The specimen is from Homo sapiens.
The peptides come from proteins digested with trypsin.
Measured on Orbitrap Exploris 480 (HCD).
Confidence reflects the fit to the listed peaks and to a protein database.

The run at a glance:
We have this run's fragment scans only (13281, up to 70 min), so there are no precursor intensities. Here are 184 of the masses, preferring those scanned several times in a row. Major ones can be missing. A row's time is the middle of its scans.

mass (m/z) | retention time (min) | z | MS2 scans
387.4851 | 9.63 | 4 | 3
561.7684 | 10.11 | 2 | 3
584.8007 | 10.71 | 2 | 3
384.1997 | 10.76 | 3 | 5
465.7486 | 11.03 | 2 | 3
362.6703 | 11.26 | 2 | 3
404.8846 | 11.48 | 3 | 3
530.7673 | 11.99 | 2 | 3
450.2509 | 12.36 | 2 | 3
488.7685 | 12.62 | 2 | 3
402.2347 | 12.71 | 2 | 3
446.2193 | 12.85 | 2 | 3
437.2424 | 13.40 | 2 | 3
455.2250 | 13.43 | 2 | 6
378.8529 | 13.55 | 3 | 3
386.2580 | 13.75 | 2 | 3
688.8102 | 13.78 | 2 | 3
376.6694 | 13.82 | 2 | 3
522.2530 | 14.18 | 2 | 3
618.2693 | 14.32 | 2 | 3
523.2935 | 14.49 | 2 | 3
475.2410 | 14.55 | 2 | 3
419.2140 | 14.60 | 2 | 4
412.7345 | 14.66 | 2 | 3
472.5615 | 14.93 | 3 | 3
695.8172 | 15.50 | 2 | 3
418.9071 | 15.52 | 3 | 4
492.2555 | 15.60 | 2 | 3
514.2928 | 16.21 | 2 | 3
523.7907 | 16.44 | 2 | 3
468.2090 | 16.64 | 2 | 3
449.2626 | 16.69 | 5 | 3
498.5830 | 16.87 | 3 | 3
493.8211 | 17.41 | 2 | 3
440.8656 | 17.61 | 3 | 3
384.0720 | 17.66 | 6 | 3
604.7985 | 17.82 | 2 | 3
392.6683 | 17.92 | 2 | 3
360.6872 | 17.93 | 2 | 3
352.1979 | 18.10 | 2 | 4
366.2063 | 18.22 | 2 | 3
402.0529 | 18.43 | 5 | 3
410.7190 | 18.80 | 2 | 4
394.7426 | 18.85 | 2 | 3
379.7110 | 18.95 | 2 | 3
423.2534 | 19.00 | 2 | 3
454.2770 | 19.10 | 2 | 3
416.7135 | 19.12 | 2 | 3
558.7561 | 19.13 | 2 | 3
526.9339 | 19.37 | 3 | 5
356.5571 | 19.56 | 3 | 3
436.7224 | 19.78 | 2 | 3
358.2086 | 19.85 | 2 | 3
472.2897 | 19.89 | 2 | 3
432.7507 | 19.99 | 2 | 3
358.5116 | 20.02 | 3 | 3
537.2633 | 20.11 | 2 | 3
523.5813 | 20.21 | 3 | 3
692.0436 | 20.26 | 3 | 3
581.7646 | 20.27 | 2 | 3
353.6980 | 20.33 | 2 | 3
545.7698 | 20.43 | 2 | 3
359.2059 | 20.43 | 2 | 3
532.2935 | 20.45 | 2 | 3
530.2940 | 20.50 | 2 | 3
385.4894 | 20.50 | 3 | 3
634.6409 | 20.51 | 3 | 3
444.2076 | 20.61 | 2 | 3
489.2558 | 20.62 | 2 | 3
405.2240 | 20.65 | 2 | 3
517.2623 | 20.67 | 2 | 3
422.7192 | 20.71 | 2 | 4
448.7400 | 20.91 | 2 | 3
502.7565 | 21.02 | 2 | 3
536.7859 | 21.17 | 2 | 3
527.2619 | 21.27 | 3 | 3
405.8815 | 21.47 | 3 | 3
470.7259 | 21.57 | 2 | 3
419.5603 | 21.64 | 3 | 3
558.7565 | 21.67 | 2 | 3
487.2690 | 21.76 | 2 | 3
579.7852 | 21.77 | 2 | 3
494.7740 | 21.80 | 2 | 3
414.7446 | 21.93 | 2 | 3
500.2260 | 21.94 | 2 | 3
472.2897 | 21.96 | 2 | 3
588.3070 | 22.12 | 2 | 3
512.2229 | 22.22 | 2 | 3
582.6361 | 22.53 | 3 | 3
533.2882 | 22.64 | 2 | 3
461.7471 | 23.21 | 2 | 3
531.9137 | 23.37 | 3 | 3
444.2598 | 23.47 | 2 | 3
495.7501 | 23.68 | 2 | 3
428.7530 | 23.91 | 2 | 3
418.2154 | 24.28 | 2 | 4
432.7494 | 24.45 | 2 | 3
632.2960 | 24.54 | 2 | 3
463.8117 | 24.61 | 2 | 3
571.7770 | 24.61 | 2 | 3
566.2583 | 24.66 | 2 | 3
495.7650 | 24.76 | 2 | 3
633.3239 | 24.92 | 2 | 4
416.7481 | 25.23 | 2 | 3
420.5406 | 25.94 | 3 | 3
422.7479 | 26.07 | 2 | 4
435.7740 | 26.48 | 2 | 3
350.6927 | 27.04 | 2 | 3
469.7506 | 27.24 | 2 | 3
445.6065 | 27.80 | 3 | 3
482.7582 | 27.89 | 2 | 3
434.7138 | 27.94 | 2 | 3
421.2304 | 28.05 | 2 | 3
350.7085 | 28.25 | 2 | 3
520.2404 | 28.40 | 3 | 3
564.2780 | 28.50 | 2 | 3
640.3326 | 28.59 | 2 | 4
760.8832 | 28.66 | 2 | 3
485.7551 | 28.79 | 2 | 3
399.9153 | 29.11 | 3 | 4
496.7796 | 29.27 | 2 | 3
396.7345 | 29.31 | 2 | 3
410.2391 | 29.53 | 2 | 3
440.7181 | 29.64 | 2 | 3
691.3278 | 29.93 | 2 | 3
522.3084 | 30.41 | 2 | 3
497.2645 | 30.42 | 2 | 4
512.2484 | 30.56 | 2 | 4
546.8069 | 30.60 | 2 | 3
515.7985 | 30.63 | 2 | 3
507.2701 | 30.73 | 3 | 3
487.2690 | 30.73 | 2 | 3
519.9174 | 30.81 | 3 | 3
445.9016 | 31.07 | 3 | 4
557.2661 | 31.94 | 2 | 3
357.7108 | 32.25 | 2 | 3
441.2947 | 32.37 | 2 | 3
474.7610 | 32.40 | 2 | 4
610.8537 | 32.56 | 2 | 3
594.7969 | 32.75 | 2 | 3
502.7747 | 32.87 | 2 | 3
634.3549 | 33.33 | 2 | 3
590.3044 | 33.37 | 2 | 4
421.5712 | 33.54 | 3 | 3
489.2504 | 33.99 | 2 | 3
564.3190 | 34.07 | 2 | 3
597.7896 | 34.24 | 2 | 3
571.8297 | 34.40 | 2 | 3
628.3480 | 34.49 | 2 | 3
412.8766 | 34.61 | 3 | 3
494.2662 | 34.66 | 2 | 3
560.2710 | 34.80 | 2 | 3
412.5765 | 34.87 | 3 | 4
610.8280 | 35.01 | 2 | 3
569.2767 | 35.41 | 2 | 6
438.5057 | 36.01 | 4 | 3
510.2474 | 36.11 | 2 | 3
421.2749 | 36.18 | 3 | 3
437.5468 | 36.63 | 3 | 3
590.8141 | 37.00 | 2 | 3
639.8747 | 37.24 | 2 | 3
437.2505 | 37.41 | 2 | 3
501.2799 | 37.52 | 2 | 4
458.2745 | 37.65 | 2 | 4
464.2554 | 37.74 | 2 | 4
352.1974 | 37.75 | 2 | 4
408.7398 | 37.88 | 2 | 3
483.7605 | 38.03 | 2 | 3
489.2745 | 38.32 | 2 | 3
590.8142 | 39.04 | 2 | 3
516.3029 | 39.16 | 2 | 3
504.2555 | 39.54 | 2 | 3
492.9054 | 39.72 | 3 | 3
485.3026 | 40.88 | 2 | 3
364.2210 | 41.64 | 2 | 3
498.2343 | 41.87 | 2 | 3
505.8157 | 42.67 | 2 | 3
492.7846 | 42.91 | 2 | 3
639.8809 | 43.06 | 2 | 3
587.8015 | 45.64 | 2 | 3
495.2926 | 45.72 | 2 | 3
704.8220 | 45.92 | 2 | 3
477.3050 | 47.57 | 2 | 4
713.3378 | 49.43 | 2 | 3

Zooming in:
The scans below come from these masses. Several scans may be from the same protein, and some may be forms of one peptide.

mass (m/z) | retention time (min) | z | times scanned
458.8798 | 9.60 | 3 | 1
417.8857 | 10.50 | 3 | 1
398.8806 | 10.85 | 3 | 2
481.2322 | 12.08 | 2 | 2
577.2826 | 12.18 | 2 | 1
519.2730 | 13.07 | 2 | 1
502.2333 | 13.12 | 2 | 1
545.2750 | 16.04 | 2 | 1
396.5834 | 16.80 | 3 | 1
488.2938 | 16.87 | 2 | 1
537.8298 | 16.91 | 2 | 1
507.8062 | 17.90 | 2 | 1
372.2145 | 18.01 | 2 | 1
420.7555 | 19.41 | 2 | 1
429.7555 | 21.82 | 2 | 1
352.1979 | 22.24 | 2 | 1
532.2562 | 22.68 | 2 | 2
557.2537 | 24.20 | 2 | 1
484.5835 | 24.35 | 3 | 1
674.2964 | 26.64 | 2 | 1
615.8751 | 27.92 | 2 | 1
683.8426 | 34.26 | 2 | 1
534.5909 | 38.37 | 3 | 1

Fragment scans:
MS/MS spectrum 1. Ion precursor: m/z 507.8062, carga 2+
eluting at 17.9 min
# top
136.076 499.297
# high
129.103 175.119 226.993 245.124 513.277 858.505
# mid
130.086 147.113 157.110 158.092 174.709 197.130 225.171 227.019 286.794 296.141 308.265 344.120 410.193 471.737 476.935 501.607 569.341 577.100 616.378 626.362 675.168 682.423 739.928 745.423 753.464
Explained peaks:
* 175.119 = y1 +R
* 616.378 = y6
* 745.423 = y7 +E
* 858.505 = y8 +L
* 569.341 = b5
* 682.423 = b6 +L
* 753.464 = b7 +A
* 157.110 = y1-H2O
* 158.092 = y1-NH3
* 245.124 = y2-NH3
* 499.297 = precursor-NH3^2
Assignment: RLEAVLASR, 99%

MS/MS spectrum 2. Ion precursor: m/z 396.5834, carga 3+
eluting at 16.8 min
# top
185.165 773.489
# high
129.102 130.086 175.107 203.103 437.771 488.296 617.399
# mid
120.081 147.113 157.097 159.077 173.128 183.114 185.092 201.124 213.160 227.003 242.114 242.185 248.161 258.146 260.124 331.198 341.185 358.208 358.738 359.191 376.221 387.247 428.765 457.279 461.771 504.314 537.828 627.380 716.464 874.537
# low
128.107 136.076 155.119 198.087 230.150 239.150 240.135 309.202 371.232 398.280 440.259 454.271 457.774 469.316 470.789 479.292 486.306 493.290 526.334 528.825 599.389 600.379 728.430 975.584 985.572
Explained peaks:
* 147.113 = y1 +K
* 248.161 = y2 +T
* 376.221 = y3 +Q
* 504.314 = y4 +K
* 617.399 = y5 +L
* 309.202 = y5^2
* 716.464 = y6 +V
* 358.738 = y6^2
* 773.489 = y7 +G
* 387.247 = y7^2
* 874.537 = y8 +T
* 437.771 = y8^2
* 975.584 = y9 +T
* 488.296 = y9^2
* 537.828 = y10^2 +V
* 213.160 = b2 +LV
* 129.102 = y1-H2O
* 130.086 = y1-NH3
* 230.150 = y2-H2O
* 358.208 = y3-H2O
* 359.191 = y3-NH3
* 486.306 = y4-H2O
* 599.389 = y5-H2O
* 428.765 = y8-H2O^2
* 479.292 = y9-H2O^2
* 528.825 = y10-H2O^2
* 454.271 = b5-H2O
* 185.165 = a2
* 157.097 = internal GV
* 159.077 = internal TG
* 173.128 = internal VT-CO
* 175.107 = internal TT-CO
* 183.114 = internal VT-H2O
* 185.092 = internal TT-H2O
* 201.124 = internal VT
* 203.103 = internal TT
* 240.135 = internal TGV-H2O
* 242.114 = internal TTG-H2O
* 242.185 = internal LK
* 258.146 = internal TGV
* 260.124 = internal TTG
* 469.316 = internal VLKQ
Assignment: LVTTGVLKQTK, 99%

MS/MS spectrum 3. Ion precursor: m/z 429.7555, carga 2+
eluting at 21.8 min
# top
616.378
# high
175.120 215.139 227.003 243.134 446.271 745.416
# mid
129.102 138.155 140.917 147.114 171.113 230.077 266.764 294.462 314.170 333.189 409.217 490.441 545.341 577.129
Relative to scan 1, the neutral mass is about 156.10 Da lighter. Recurring here: that scan's y1, y6 and y7.
Explained peaks:
* 175.120 = y1 +R
* 333.189 = y3 +AS
* 446.271 = y4 +L
* 545.341 = y5 +V
* 616.378 = y6 +A
* 745.416 = y7 +E
* 243.134 = b2 +LE
* 314.170 = b3 +A
* 215.139 = a2
* 171.113 = internal AV
Assignment: LEAVLASR, 99%

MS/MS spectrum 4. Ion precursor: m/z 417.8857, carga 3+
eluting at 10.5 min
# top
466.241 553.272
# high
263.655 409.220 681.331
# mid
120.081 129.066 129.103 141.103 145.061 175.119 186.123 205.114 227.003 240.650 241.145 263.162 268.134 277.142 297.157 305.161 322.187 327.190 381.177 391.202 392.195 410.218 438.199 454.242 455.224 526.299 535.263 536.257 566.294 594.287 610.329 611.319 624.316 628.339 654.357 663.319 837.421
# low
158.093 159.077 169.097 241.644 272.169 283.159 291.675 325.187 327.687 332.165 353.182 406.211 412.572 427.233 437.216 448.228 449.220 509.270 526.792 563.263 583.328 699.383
Explained peaks:
* 175.119 = y1 +R
* 322.187 = y2 +F
* 409.220 = y3 +S
* 205.114 = y3^2
* 466.241 = y4 +G
* 553.272 = y5 +S
* 277.142 = y5^2
* 624.316 = y6 +A
* 681.331 = y7 +G
* 837.421 = y9 +GV
* 628.339 = b6
* 699.383 = b7 +A
* 305.161 = y2-NH3
* 392.195 = y3-NH3
* 448.228 = y4-H2O
* 449.220 = y4-NH3
* 535.263 = y5-H2O
* 268.134 = y5-H2O^2
* 663.319 = y7-H2O
* 332.165 = y7-H2O^2
* 454.242 = b4-H2O
* 455.224 = b4-NH3
* 610.329 = b6-H2O
* 611.319 = b6-NH3
* 158.093 = a1
* 129.066 = internal GA
* 145.061 = internal SG
* 159.077 = internal AS
* 186.123 = internal KG
* 120.081 = immonium F
Assignment: [+57.0215]-QTKGVGASGSFR, 45%; alternatively QTK[+57.0215]GVGASGSFR, 30%; alternatively other, 25%
Too few site-determining ions to place the modification firmly.

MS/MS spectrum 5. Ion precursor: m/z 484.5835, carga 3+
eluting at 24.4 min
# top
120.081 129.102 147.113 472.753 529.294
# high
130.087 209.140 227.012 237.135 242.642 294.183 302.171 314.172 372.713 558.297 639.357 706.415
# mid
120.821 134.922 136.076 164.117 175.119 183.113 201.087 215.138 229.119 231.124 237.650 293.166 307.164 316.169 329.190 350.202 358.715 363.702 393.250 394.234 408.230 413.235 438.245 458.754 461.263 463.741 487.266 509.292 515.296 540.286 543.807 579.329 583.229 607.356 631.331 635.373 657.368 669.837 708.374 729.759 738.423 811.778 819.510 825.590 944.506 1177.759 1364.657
Explained peaks: -
Assignment: unidentified

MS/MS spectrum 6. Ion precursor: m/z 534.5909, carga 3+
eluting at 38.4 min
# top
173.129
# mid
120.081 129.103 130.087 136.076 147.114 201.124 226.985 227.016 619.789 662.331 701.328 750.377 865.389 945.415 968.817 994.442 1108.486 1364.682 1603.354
Explained peaks: -
Assignment: unassigned

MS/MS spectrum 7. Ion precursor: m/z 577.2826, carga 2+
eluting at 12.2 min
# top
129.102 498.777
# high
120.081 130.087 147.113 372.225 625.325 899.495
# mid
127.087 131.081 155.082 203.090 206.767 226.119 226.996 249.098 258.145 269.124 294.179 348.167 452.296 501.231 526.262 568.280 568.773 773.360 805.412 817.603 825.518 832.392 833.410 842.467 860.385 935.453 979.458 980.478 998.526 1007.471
Explained peaks: -
Assignment: unidentified

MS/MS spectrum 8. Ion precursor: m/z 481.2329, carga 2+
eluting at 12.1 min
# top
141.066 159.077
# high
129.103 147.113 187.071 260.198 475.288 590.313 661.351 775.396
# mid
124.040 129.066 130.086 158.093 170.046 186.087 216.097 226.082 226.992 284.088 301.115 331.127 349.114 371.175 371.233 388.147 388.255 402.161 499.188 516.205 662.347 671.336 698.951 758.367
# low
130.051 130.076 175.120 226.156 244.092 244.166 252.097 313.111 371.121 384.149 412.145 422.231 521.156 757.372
Explained peaks:
* 147.113 = y1 +K
* 260.198 = y2 +I
* 388.255 = y3 +Q
* 475.288 = y4 +S
* 590.313 = y5 +D
* 661.351 = y6 +A
* 775.396 = y7 +N
* 187.071 = b2 +GE
* 301.115 = b3 +N
* 129.103 = y1-H2O
* 130.086 = y1-NH3
* 371.233 = y3-NH3
* 758.367 = y7-NH3
* 284.088 = b3-NH3
* 159.077 = a2
* 158.093 = internal NA-CO
* 186.087 = internal NA
* 216.097 = internal SQ
* 226.082 = internal EN-H2O
* 244.092 = internal EN
* 331.127 = internal DSQ
* 388.147 = internal NADS
* 402.161 = internal ADSQ
Assignment: GENADSQIK, 99%

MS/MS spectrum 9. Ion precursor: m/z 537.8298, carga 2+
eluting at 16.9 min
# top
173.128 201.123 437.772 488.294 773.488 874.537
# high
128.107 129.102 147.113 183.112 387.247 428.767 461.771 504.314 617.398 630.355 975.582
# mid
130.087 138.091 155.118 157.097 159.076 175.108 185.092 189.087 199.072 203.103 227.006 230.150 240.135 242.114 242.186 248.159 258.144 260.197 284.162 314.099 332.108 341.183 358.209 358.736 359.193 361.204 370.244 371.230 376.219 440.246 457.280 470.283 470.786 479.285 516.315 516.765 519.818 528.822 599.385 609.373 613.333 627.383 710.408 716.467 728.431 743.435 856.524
Compared with scan 2, this peptide measures about 113.08 Da lighter. Recurring here: that scan's y6, y6^2, y7, y7^2, y8, y8^2, y9 and y9^2.
Explained peaks:
* 147.113 = y1 +K
* 248.159 = y2 +T
* 376.219 = y3 +Q
* 504.314 = y4 +K
* 617.398 = y5 +L
* 716.467 = y6 +V
* 358.736 = y6^2
* 773.488 = y7 +G
* 387.247 = y7^2
* 874.537 = y8 +T
* 437.772 = y8^2
* 975.582 = y9 +T
* 488.294 = y9^2
* 201.123 = b2 +VT
* 359.193 = b4 +TG
* 129.102 = y1-H2O
* 130.087 = y1-NH3
* 230.150 = y2-H2O
* 358.209 = y3-H2O
* 599.385 = y5-H2O
* 856.524 = y8-H2O
* 428.767 = y8-H2O^2
* 479.285 = y9-H2O^2
* 183.112 = b2-H2O
* 284.162 = b3-H2O
* 341.183 = b4-H2O
* 440.246 = b5-H2O
* 173.128 = a2
* 528.822 = precursor-H2O^2
* 157.097 = internal GV
* 159.076 = internal TG
* 175.108 = internal TT-CO
* 185.092 = internal TT-H2O
* 203.103 = internal TT
* 240.135 = internal TGV-H2O
* 242.186 = internal LK
* 258.144 = internal TGV
* 370.244 = internal LKQ
* 371.230 = internal TGVL
Assignment: VTTGVLKQTK, 99%

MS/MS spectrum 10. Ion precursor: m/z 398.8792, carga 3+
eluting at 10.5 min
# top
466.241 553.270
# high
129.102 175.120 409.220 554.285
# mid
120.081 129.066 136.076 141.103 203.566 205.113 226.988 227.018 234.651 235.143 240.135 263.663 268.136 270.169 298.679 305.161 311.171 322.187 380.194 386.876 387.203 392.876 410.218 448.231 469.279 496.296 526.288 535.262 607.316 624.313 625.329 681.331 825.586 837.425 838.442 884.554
Explained peaks:
* 175.120 = y1 +R
* 322.187 = y2 +F
* 409.220 = y3 +S
* 205.113 = y3^2
* 466.241 = y4 +G
* 553.270 = y5 +S
* 624.313 = y6 +A
* 681.331 = y7 +G
* 837.425 = y9 +GV
* 305.161 = y2-NH3
* 448.231 = y4-H2O
* 535.262 = y5-H2O
* 268.136 = y5-H2O^2
* 625.329 = b7-NH3
* 392.876 = precursor-H2O^3
* 129.066 = internal GA
* 120.081 = immonium F
Assignment: QTKGVGASGSFR, 99%

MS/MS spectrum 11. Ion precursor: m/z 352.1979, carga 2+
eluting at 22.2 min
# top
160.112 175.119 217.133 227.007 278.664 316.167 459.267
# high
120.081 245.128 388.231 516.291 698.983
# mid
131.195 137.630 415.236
Explained peaks:
* 175.119 = y1 +R
* 388.231 = y4 +GGV
* 459.267 = y5 +A
* 245.128 = b2 +ML
* 316.167 = b3 +A
* 217.133 = a2
Assignment: MLAGGVR, 60%; alternatively other, 40%

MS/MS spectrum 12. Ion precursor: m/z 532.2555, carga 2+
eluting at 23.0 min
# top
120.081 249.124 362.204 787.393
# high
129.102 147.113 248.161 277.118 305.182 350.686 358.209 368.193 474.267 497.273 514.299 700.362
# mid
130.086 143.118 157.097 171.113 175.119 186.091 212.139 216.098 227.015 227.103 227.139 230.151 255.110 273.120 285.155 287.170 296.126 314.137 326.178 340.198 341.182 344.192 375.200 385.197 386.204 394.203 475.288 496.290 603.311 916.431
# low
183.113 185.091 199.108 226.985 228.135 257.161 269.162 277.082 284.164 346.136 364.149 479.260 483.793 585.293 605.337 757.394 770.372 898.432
Explained peaks:
* 175.119 = y1 +R
* 375.200 = y3 +AE
* 474.267 = y4 +V
* 603.311 = y5 +E
* 700.362 = y6 +P
* 350.686 = y6^2
* 787.393 = y7 +S
* 394.203 = y7^2
* 916.431 = y8 +E
* 277.118 = b2 +FE
* 364.149 = b3 +S
* 585.293 = y5-H2O
* 770.372 = y7-NH3
* 385.197 = y7-H2O^2
* 898.432 = y8-H2O
* 346.136 = b3-H2O
* 249.124 = a2
* 143.118 = internal VA-CO
* 157.097 = internal SP-CO
* 171.113 = internal VA
* 185.091 = internal SP
* 199.108 = internal PE-CO
* 227.103 = internal PE
* 296.126 = internal ESP-H2O
* 314.137 = internal ESP
* 120.081 = immonium F
Assignment: FESPEVAER, 99%

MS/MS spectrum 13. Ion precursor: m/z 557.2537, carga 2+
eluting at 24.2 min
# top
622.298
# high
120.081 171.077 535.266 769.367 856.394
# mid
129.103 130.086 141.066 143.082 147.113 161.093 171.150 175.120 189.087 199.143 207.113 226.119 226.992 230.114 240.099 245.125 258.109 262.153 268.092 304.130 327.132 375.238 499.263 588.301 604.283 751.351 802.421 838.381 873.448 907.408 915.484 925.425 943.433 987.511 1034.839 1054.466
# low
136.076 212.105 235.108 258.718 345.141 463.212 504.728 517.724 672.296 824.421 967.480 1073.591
Explained peaks:
* 175.120 = y1 +R
* 262.153 = y2 +S
* 375.238 = y3 +L
* 535.266 = y4 +C[+57.0215]
* 622.298 = y5 +S
* 769.367 = y6 +F
* 856.394 = y7 +S
* 925.425 = y8 +S[-18.0106]
* 463.212 = y8^2
* 189.087 = b2 +ST
* 258.109 = b3 +S[-18.0106]
* 345.141 = b4 +S
* 245.125 = y2-NH3
* 604.283 = y5-H2O
* 751.351 = y6-H2O
* 838.381 = y7-H2O
* 907.408 = y8-H2O
* 504.728 = y9-H2O^2
* 171.077 = b2-H2O
* 240.099 = b3-H2O
* 327.132 = b4-H2O
* 161.093 = a2
* 230.114 = a3
* 207.113 = internal SF-CO
* 235.108 = internal SF
* 304.130 = internal S[-18.0106]SF
* 120.081 = immonium F
Assignment: STS[-18.0106]SFSC[+57.0215]LSR, 65%; alternatively ST[-18.0106]SSFSC[+57.0215]LSR, 15%; alternatively S[-18.0106]TSSFSC[+57.0215]LSR, 5%; alternatively other, 15%
Too few site-determining ions to place the modification firmly.

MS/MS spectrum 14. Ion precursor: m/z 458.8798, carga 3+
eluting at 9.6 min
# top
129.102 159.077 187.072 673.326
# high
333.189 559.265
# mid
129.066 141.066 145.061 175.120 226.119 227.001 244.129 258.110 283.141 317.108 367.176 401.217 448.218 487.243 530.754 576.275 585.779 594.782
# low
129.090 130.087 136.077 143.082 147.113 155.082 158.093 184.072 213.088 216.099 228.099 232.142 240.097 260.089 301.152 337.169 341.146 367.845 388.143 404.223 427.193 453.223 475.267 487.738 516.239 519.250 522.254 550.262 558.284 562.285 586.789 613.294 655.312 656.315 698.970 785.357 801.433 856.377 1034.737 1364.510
Explained peaks:
* 175.120 = y1 +R
* 232.142 = y2 +G
* 333.189 = y3 +T
* 448.218 = y4 +D
* 519.250 = y5 +A
* 576.275 = y6 +G
* 673.326 = y7 +P
* 337.169 = y7^2
* 801.433 = y8 +K
* 401.217 = y8^2
* 487.243 = y10^2 +GD
* 530.754 = y11^2 +S
* 559.265 = y12^2 +G
* 594.782 = y13^2 +A
* 187.072 = b2 +DA
* 258.110 = b3 +A
* 856.377 = b10
* 158.093 = y1-NH3
* 216.099 = y4-NH3^2
* 655.312 = y7-H2O
* 550.262 = y12-H2O^2
* 585.779 = y13-H2O^2
* 240.097 = b3-H2O
* 159.077 = a2
* 129.066 = internal AG
* 143.082 = internal AA
* 145.061 = internal GS
* 155.082 = internal PG
* 226.119 = internal PGA
* 244.129 = internal DK
* 260.089 = internal SGD
* 301.152 = internal GDK
* 317.108 = internal GSGD
* 341.146 = internal PGAD
Assignment: DAAGSGDKPGADTGR, 99%

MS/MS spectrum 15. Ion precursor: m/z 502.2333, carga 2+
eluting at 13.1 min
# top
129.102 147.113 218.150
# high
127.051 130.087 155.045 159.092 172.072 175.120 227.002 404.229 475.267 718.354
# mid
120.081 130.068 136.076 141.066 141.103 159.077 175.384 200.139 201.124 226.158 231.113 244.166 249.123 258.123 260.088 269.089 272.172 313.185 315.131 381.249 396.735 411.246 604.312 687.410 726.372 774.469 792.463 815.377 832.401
Explained peaks:
* 147.113 = y1 +K
* 218.150 = y2 +A
* 404.229 = y3 +W
* 475.267 = y4 +A
* 604.312 = y5 +E
* 718.354 = y6 +N
* 832.401 = y7 +N
* 172.072 = b2 +GN
* 129.102 = y1-H2O
* 130.087 = y1-NH3
* 200.139 = y2-H2O
* 201.124 = y2-NH3
* 815.377 = y7-NH3
* 155.045 = b2-NH3
* 269.089 = b3-NH3
* 258.123 = a3
* 315.131 = internal NEA
* 159.092 = immonium W
Assignment: GNNNEAWAK, 99%

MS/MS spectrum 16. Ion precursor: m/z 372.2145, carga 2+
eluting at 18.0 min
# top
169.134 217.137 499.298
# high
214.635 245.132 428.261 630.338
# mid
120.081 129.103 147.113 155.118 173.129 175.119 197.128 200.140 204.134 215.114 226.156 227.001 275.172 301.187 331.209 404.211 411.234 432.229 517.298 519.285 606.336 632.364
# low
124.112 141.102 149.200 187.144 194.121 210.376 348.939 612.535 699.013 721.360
Explained peaks:
* 175.119 = y1 +R
* 331.209 = y3 +VG
* 428.261 = y4 +P
* 214.635 = y4^2
* 499.298 = y5 +A
* 630.338 = y6 +M
* 245.132 = b2 +LM
* 215.114 = y2-NH3
* 411.234 = y4-NH3
* 217.137 = a2
* 169.134 = internal PV-CO
* 197.128 = internal PV
Assignment: LMAPVGR, 99%

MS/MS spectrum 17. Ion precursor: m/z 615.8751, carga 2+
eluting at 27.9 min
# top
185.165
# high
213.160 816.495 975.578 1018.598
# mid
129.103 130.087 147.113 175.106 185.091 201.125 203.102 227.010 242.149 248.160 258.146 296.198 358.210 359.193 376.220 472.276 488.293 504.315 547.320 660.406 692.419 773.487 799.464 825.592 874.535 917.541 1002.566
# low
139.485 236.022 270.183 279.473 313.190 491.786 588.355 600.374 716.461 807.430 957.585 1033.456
Compared with scan 2, the neutral mass is about 43.01 Da heavier. The peaks in common include scan 2's b2, y1, y2 and y3. Moved by the same mass: that scan's y4 to 547.320, y5 to 660.406, y7 to 816.495, y8 to 917.541, y9 to 1018.598.
Explained peaks:
* 147.113 = y1 +K
* 248.160 = y2 +T
* 376.220 = y3 +Q
* 547.320 = y4 +K[+43.0058]
* 660.406 = y5 +L
* 816.495 = y7 +GV
* 917.541 = y8 +T
* 1018.598 = y9 +T
* 213.160 = b2 +LV
* 472.276 = b5 +TTG
* 129.103 = y1-H2O
* 130.087 = y1-NH3
* 358.210 = y3-H2O
* 359.193 = y3-NH3
* 799.464 = y7-NH3
* 296.198 = b3-H2O
* 185.165 = a2
* 175.106 = internal TT-CO
* 185.091 = internal TT-H2O
* 201.125 = internal VT
* 203.102 = internal TT
* 258.146 = internal TGV
* 270.183 = internal GVL
Assignment: LVTTGVLK[+43.0058]QTK, 90%

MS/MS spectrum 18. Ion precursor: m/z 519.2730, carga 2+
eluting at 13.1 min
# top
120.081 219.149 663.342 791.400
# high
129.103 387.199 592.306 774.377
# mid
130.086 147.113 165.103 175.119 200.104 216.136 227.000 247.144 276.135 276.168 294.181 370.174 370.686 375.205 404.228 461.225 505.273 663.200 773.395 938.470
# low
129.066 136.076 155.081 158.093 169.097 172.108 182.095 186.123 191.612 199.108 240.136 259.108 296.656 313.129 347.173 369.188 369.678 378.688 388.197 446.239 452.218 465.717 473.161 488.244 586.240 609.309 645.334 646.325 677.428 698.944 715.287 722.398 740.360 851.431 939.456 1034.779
Explained peaks:
* 175.119 = y1 +R
* 276.168 = y2 +T
* 404.228 = y3 +Q
* 505.273 = y4 +T
* 592.306 = y5 +S
* 296.656 = y5^2
* 663.342 = y6 +A
* 791.400 = y7 +Q
* 938.470 = y8 +F
* 247.144 = b2 +VF
* 375.205 = b3 +Q
* 446.239 = b4 +A
* 158.093 = y1-NH3
* 387.199 = y3-NH3
* 488.244 = y4-NH3
* 645.334 = y6-H2O
* 773.395 = y7-H2O
* 774.377 = y7-NH3
* 461.225 = y8-NH3^2
* 219.149 = a2
* 172.108 = internal QA-CO
* 200.104 = internal QA
* 276.135 = internal FQ
* 347.173 = internal FQA
* 120.081 = immonium F
Assignment: VFQASTQTR, 99%

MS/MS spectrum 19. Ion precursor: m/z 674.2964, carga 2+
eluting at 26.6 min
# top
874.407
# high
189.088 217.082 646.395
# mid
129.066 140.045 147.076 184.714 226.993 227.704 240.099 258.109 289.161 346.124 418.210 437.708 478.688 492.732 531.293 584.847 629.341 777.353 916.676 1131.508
Explained peaks:
* 289.161 = y2 +NR
* 531.293 = y4 +LE
* 777.353 = y6 +MD
* 874.407 = y7 +P
* 437.708 = y7^2
* 1131.508 = y9 +EQ
* 217.082 = b2 +SE
* 346.124 = b3 +E
* 492.732 = y8-H2O^2
* 189.088 = a2
* 240.099 = internal EQ-H2O
* 258.109 = internal EQ
Assignment: SEEQPMDLENR, 99%

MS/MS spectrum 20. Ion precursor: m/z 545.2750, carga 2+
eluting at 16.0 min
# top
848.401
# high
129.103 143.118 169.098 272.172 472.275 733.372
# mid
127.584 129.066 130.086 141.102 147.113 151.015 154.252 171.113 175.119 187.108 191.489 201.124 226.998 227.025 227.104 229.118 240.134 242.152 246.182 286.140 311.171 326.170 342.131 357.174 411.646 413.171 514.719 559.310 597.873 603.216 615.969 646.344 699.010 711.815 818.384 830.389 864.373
Explained peaks:
* 147.113 = y1 +K
* 246.182 = y2 +V
* 472.275 = y4 +PE
* 559.310 = y5 +S
* 646.344 = y6 +S
* 733.372 = y7 +S
* 848.401 = y8 +D
* 129.066 = b2 +AG
* 242.152 = b3 +I
* 357.174 = b4 +D
* 129.103 = y1-H2O
* 130.086 = y1-NH3
* 830.389 = y8-H2O
* 286.140 = internal GID
* 326.170 = internal PEV
Assignment: AGIDSSSPEVK, 99%

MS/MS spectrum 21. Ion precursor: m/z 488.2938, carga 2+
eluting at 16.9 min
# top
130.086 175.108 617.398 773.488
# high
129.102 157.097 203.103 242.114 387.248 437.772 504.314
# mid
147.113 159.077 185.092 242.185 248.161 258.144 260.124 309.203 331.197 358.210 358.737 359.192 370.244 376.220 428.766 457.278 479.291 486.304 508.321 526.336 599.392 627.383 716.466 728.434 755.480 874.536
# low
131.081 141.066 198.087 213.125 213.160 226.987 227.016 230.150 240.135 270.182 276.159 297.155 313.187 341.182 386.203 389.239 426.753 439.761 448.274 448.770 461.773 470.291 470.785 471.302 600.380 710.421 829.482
Against scan 9, the neutral mass is about 99.07 Da lighter. Shared peaks include that scan's y4, y5, y6, y6^2, y7, y7^2, y8 and y8^2. Moved by the same mass: that scan's b4 to 260.124 (b3 here).
Explained peaks:
* 147.113 = y1 +K
* 248.161 = y2 +T
* 376.220 = y3 +Q
* 504.314 = y4 +K
* 617.398 = y5 +L
* 309.203 = y5^2
* 716.466 = y6 +V
* 358.737 = y6^2
* 773.488 = y7 +G
* 387.248 = y7^2
* 874.536 = y8 +T
* 437.772 = y8^2
* 203.103 = b2 +TT
* 260.124 = b3 +G
* 359.192 = b4 +V
* 728.434 = b7 +LKQ
* 829.482 = b8 +T
* 129.102 = y1-H2O
* 130.086 = y1-NH3
* 230.150 = y2-H2O
* 358.210 = y3-H2O
* 486.304 = y4-H2O
* 599.392 = y5-H2O
* 755.480 = y7-H2O
* 428.766 = y8-H2O^2
* 185.092 = b2-H2O
* 242.114 = b3-H2O
* 341.182 = b4-H2O
* 710.421 = b7-H2O
* 175.108 = a2
* 331.197 = a4
* 479.291 = precursor-H2O^2
* 131.081 = internal TG-CO
* 141.066 = internal TG-H2O
* 157.097 = internal GV
* 159.077 = internal TG
* 213.160 = internal VL
* 240.135 = internal TGV-H2O
* 242.185 = internal LK
* 258.144 = internal TGV
* 270.182 = internal GVL
* 370.244 = internal LKQ
Assignment: TTGVLKQTK, 99%

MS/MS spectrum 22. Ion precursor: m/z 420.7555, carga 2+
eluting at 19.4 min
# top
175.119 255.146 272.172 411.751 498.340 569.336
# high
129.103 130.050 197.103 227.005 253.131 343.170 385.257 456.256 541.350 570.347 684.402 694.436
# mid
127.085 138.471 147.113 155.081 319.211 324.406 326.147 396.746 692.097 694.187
Explained peaks:
* 175.119 = y1 +R
* 272.172 = y2 +P
* 385.257 = y3 +L
* 498.340 = y4 +L
* 343.170 = b3 +EGR
* 456.256 = b4 +L
* 569.336 = b5 +L
* 255.146 = y2-NH3
* 319.211 = y5-NH3^2
* 694.436 = y6-NH3
* 326.147 = b3-NH3
* 411.751 = precursor-H2O^2
Assignment: EGRLLPR, 95%

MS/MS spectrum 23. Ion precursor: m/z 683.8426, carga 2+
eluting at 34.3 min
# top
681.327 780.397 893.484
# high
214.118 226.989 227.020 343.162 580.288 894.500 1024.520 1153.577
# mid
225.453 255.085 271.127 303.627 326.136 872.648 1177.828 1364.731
Explained peaks:
* 580.288 = y5
* 681.327 = y6 +T
* 780.397 = y7 +V
* 893.484 = y8 +I
* 1024.520 = y9 +M
* 1153.577 = y10 +E
* 214.118 = b2 +VN
* 343.162 = b3 +E
* 326.136 = b3-NH3
Assignment: VNEMIVTGQYGR, 99%

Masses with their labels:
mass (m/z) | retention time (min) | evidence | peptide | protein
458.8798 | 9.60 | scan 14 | DAAGSGDKPGADTGR | MRPL53
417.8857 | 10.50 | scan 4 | [+57.0215]-QTKGVGASGSFR (only a guess) | H1-0, if the peptide is right
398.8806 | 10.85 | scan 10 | QTKGVGASGSFR | H1-0
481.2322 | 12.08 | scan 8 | GENADSQIK | H1-0
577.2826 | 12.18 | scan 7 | not assigned | -
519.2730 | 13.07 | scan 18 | VFQASTQTR | MLF1
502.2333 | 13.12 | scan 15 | GNNNEAWAK | TF of Bos taurus, a contaminant
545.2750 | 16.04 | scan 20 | AGIDSSSPEVK | PCBP1
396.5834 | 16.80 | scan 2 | LVTTGVLKQTK | H1-0
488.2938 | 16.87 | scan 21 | TTGVLKQTK | H1-0
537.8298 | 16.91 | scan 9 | VTTGVLKQTK | H1-0
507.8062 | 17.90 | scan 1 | RLEAVLASR | NOC4L
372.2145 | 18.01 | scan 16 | LMAPVGR | MMTAG2
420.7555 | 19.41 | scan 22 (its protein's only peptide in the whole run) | EGRLLPR | ARL6IP4 (or a close relative) (rests on one peptide)
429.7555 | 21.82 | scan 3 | LEAVLASR | NOC4L
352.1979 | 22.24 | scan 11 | MLAGGVR (uncertain) | -
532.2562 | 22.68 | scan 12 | FESPEVAER | HNRNPM
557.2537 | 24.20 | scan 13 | STS[-18.0106]SFSC[+57.0215]LSR (site uncertain) | KRT2 (or a close relative)
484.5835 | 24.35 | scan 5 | not assigned | -
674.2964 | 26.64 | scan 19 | SEEQPMDLENR | RSF1
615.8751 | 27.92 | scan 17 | LVTTGVLK[+43.0058]QTK | H1-0
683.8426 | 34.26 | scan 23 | VNEMIVTGQYGR | MRPL21
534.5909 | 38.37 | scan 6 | not assigned | -

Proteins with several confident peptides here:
- Scans 1 and 3: 2 peptides of Nucleolar complex protein 4 homolog (NOC4L, Q9BVI4). These scans cover residues 17-25 of its 516 residues.
- Scans 2, 8, 9, 10, 17 and 21: 5 peptides of Histone H1.0 (H1-0, P07305). These scans cover residues 61-69 and 75-94 of its 194 residues. Scan 4 may belong here too.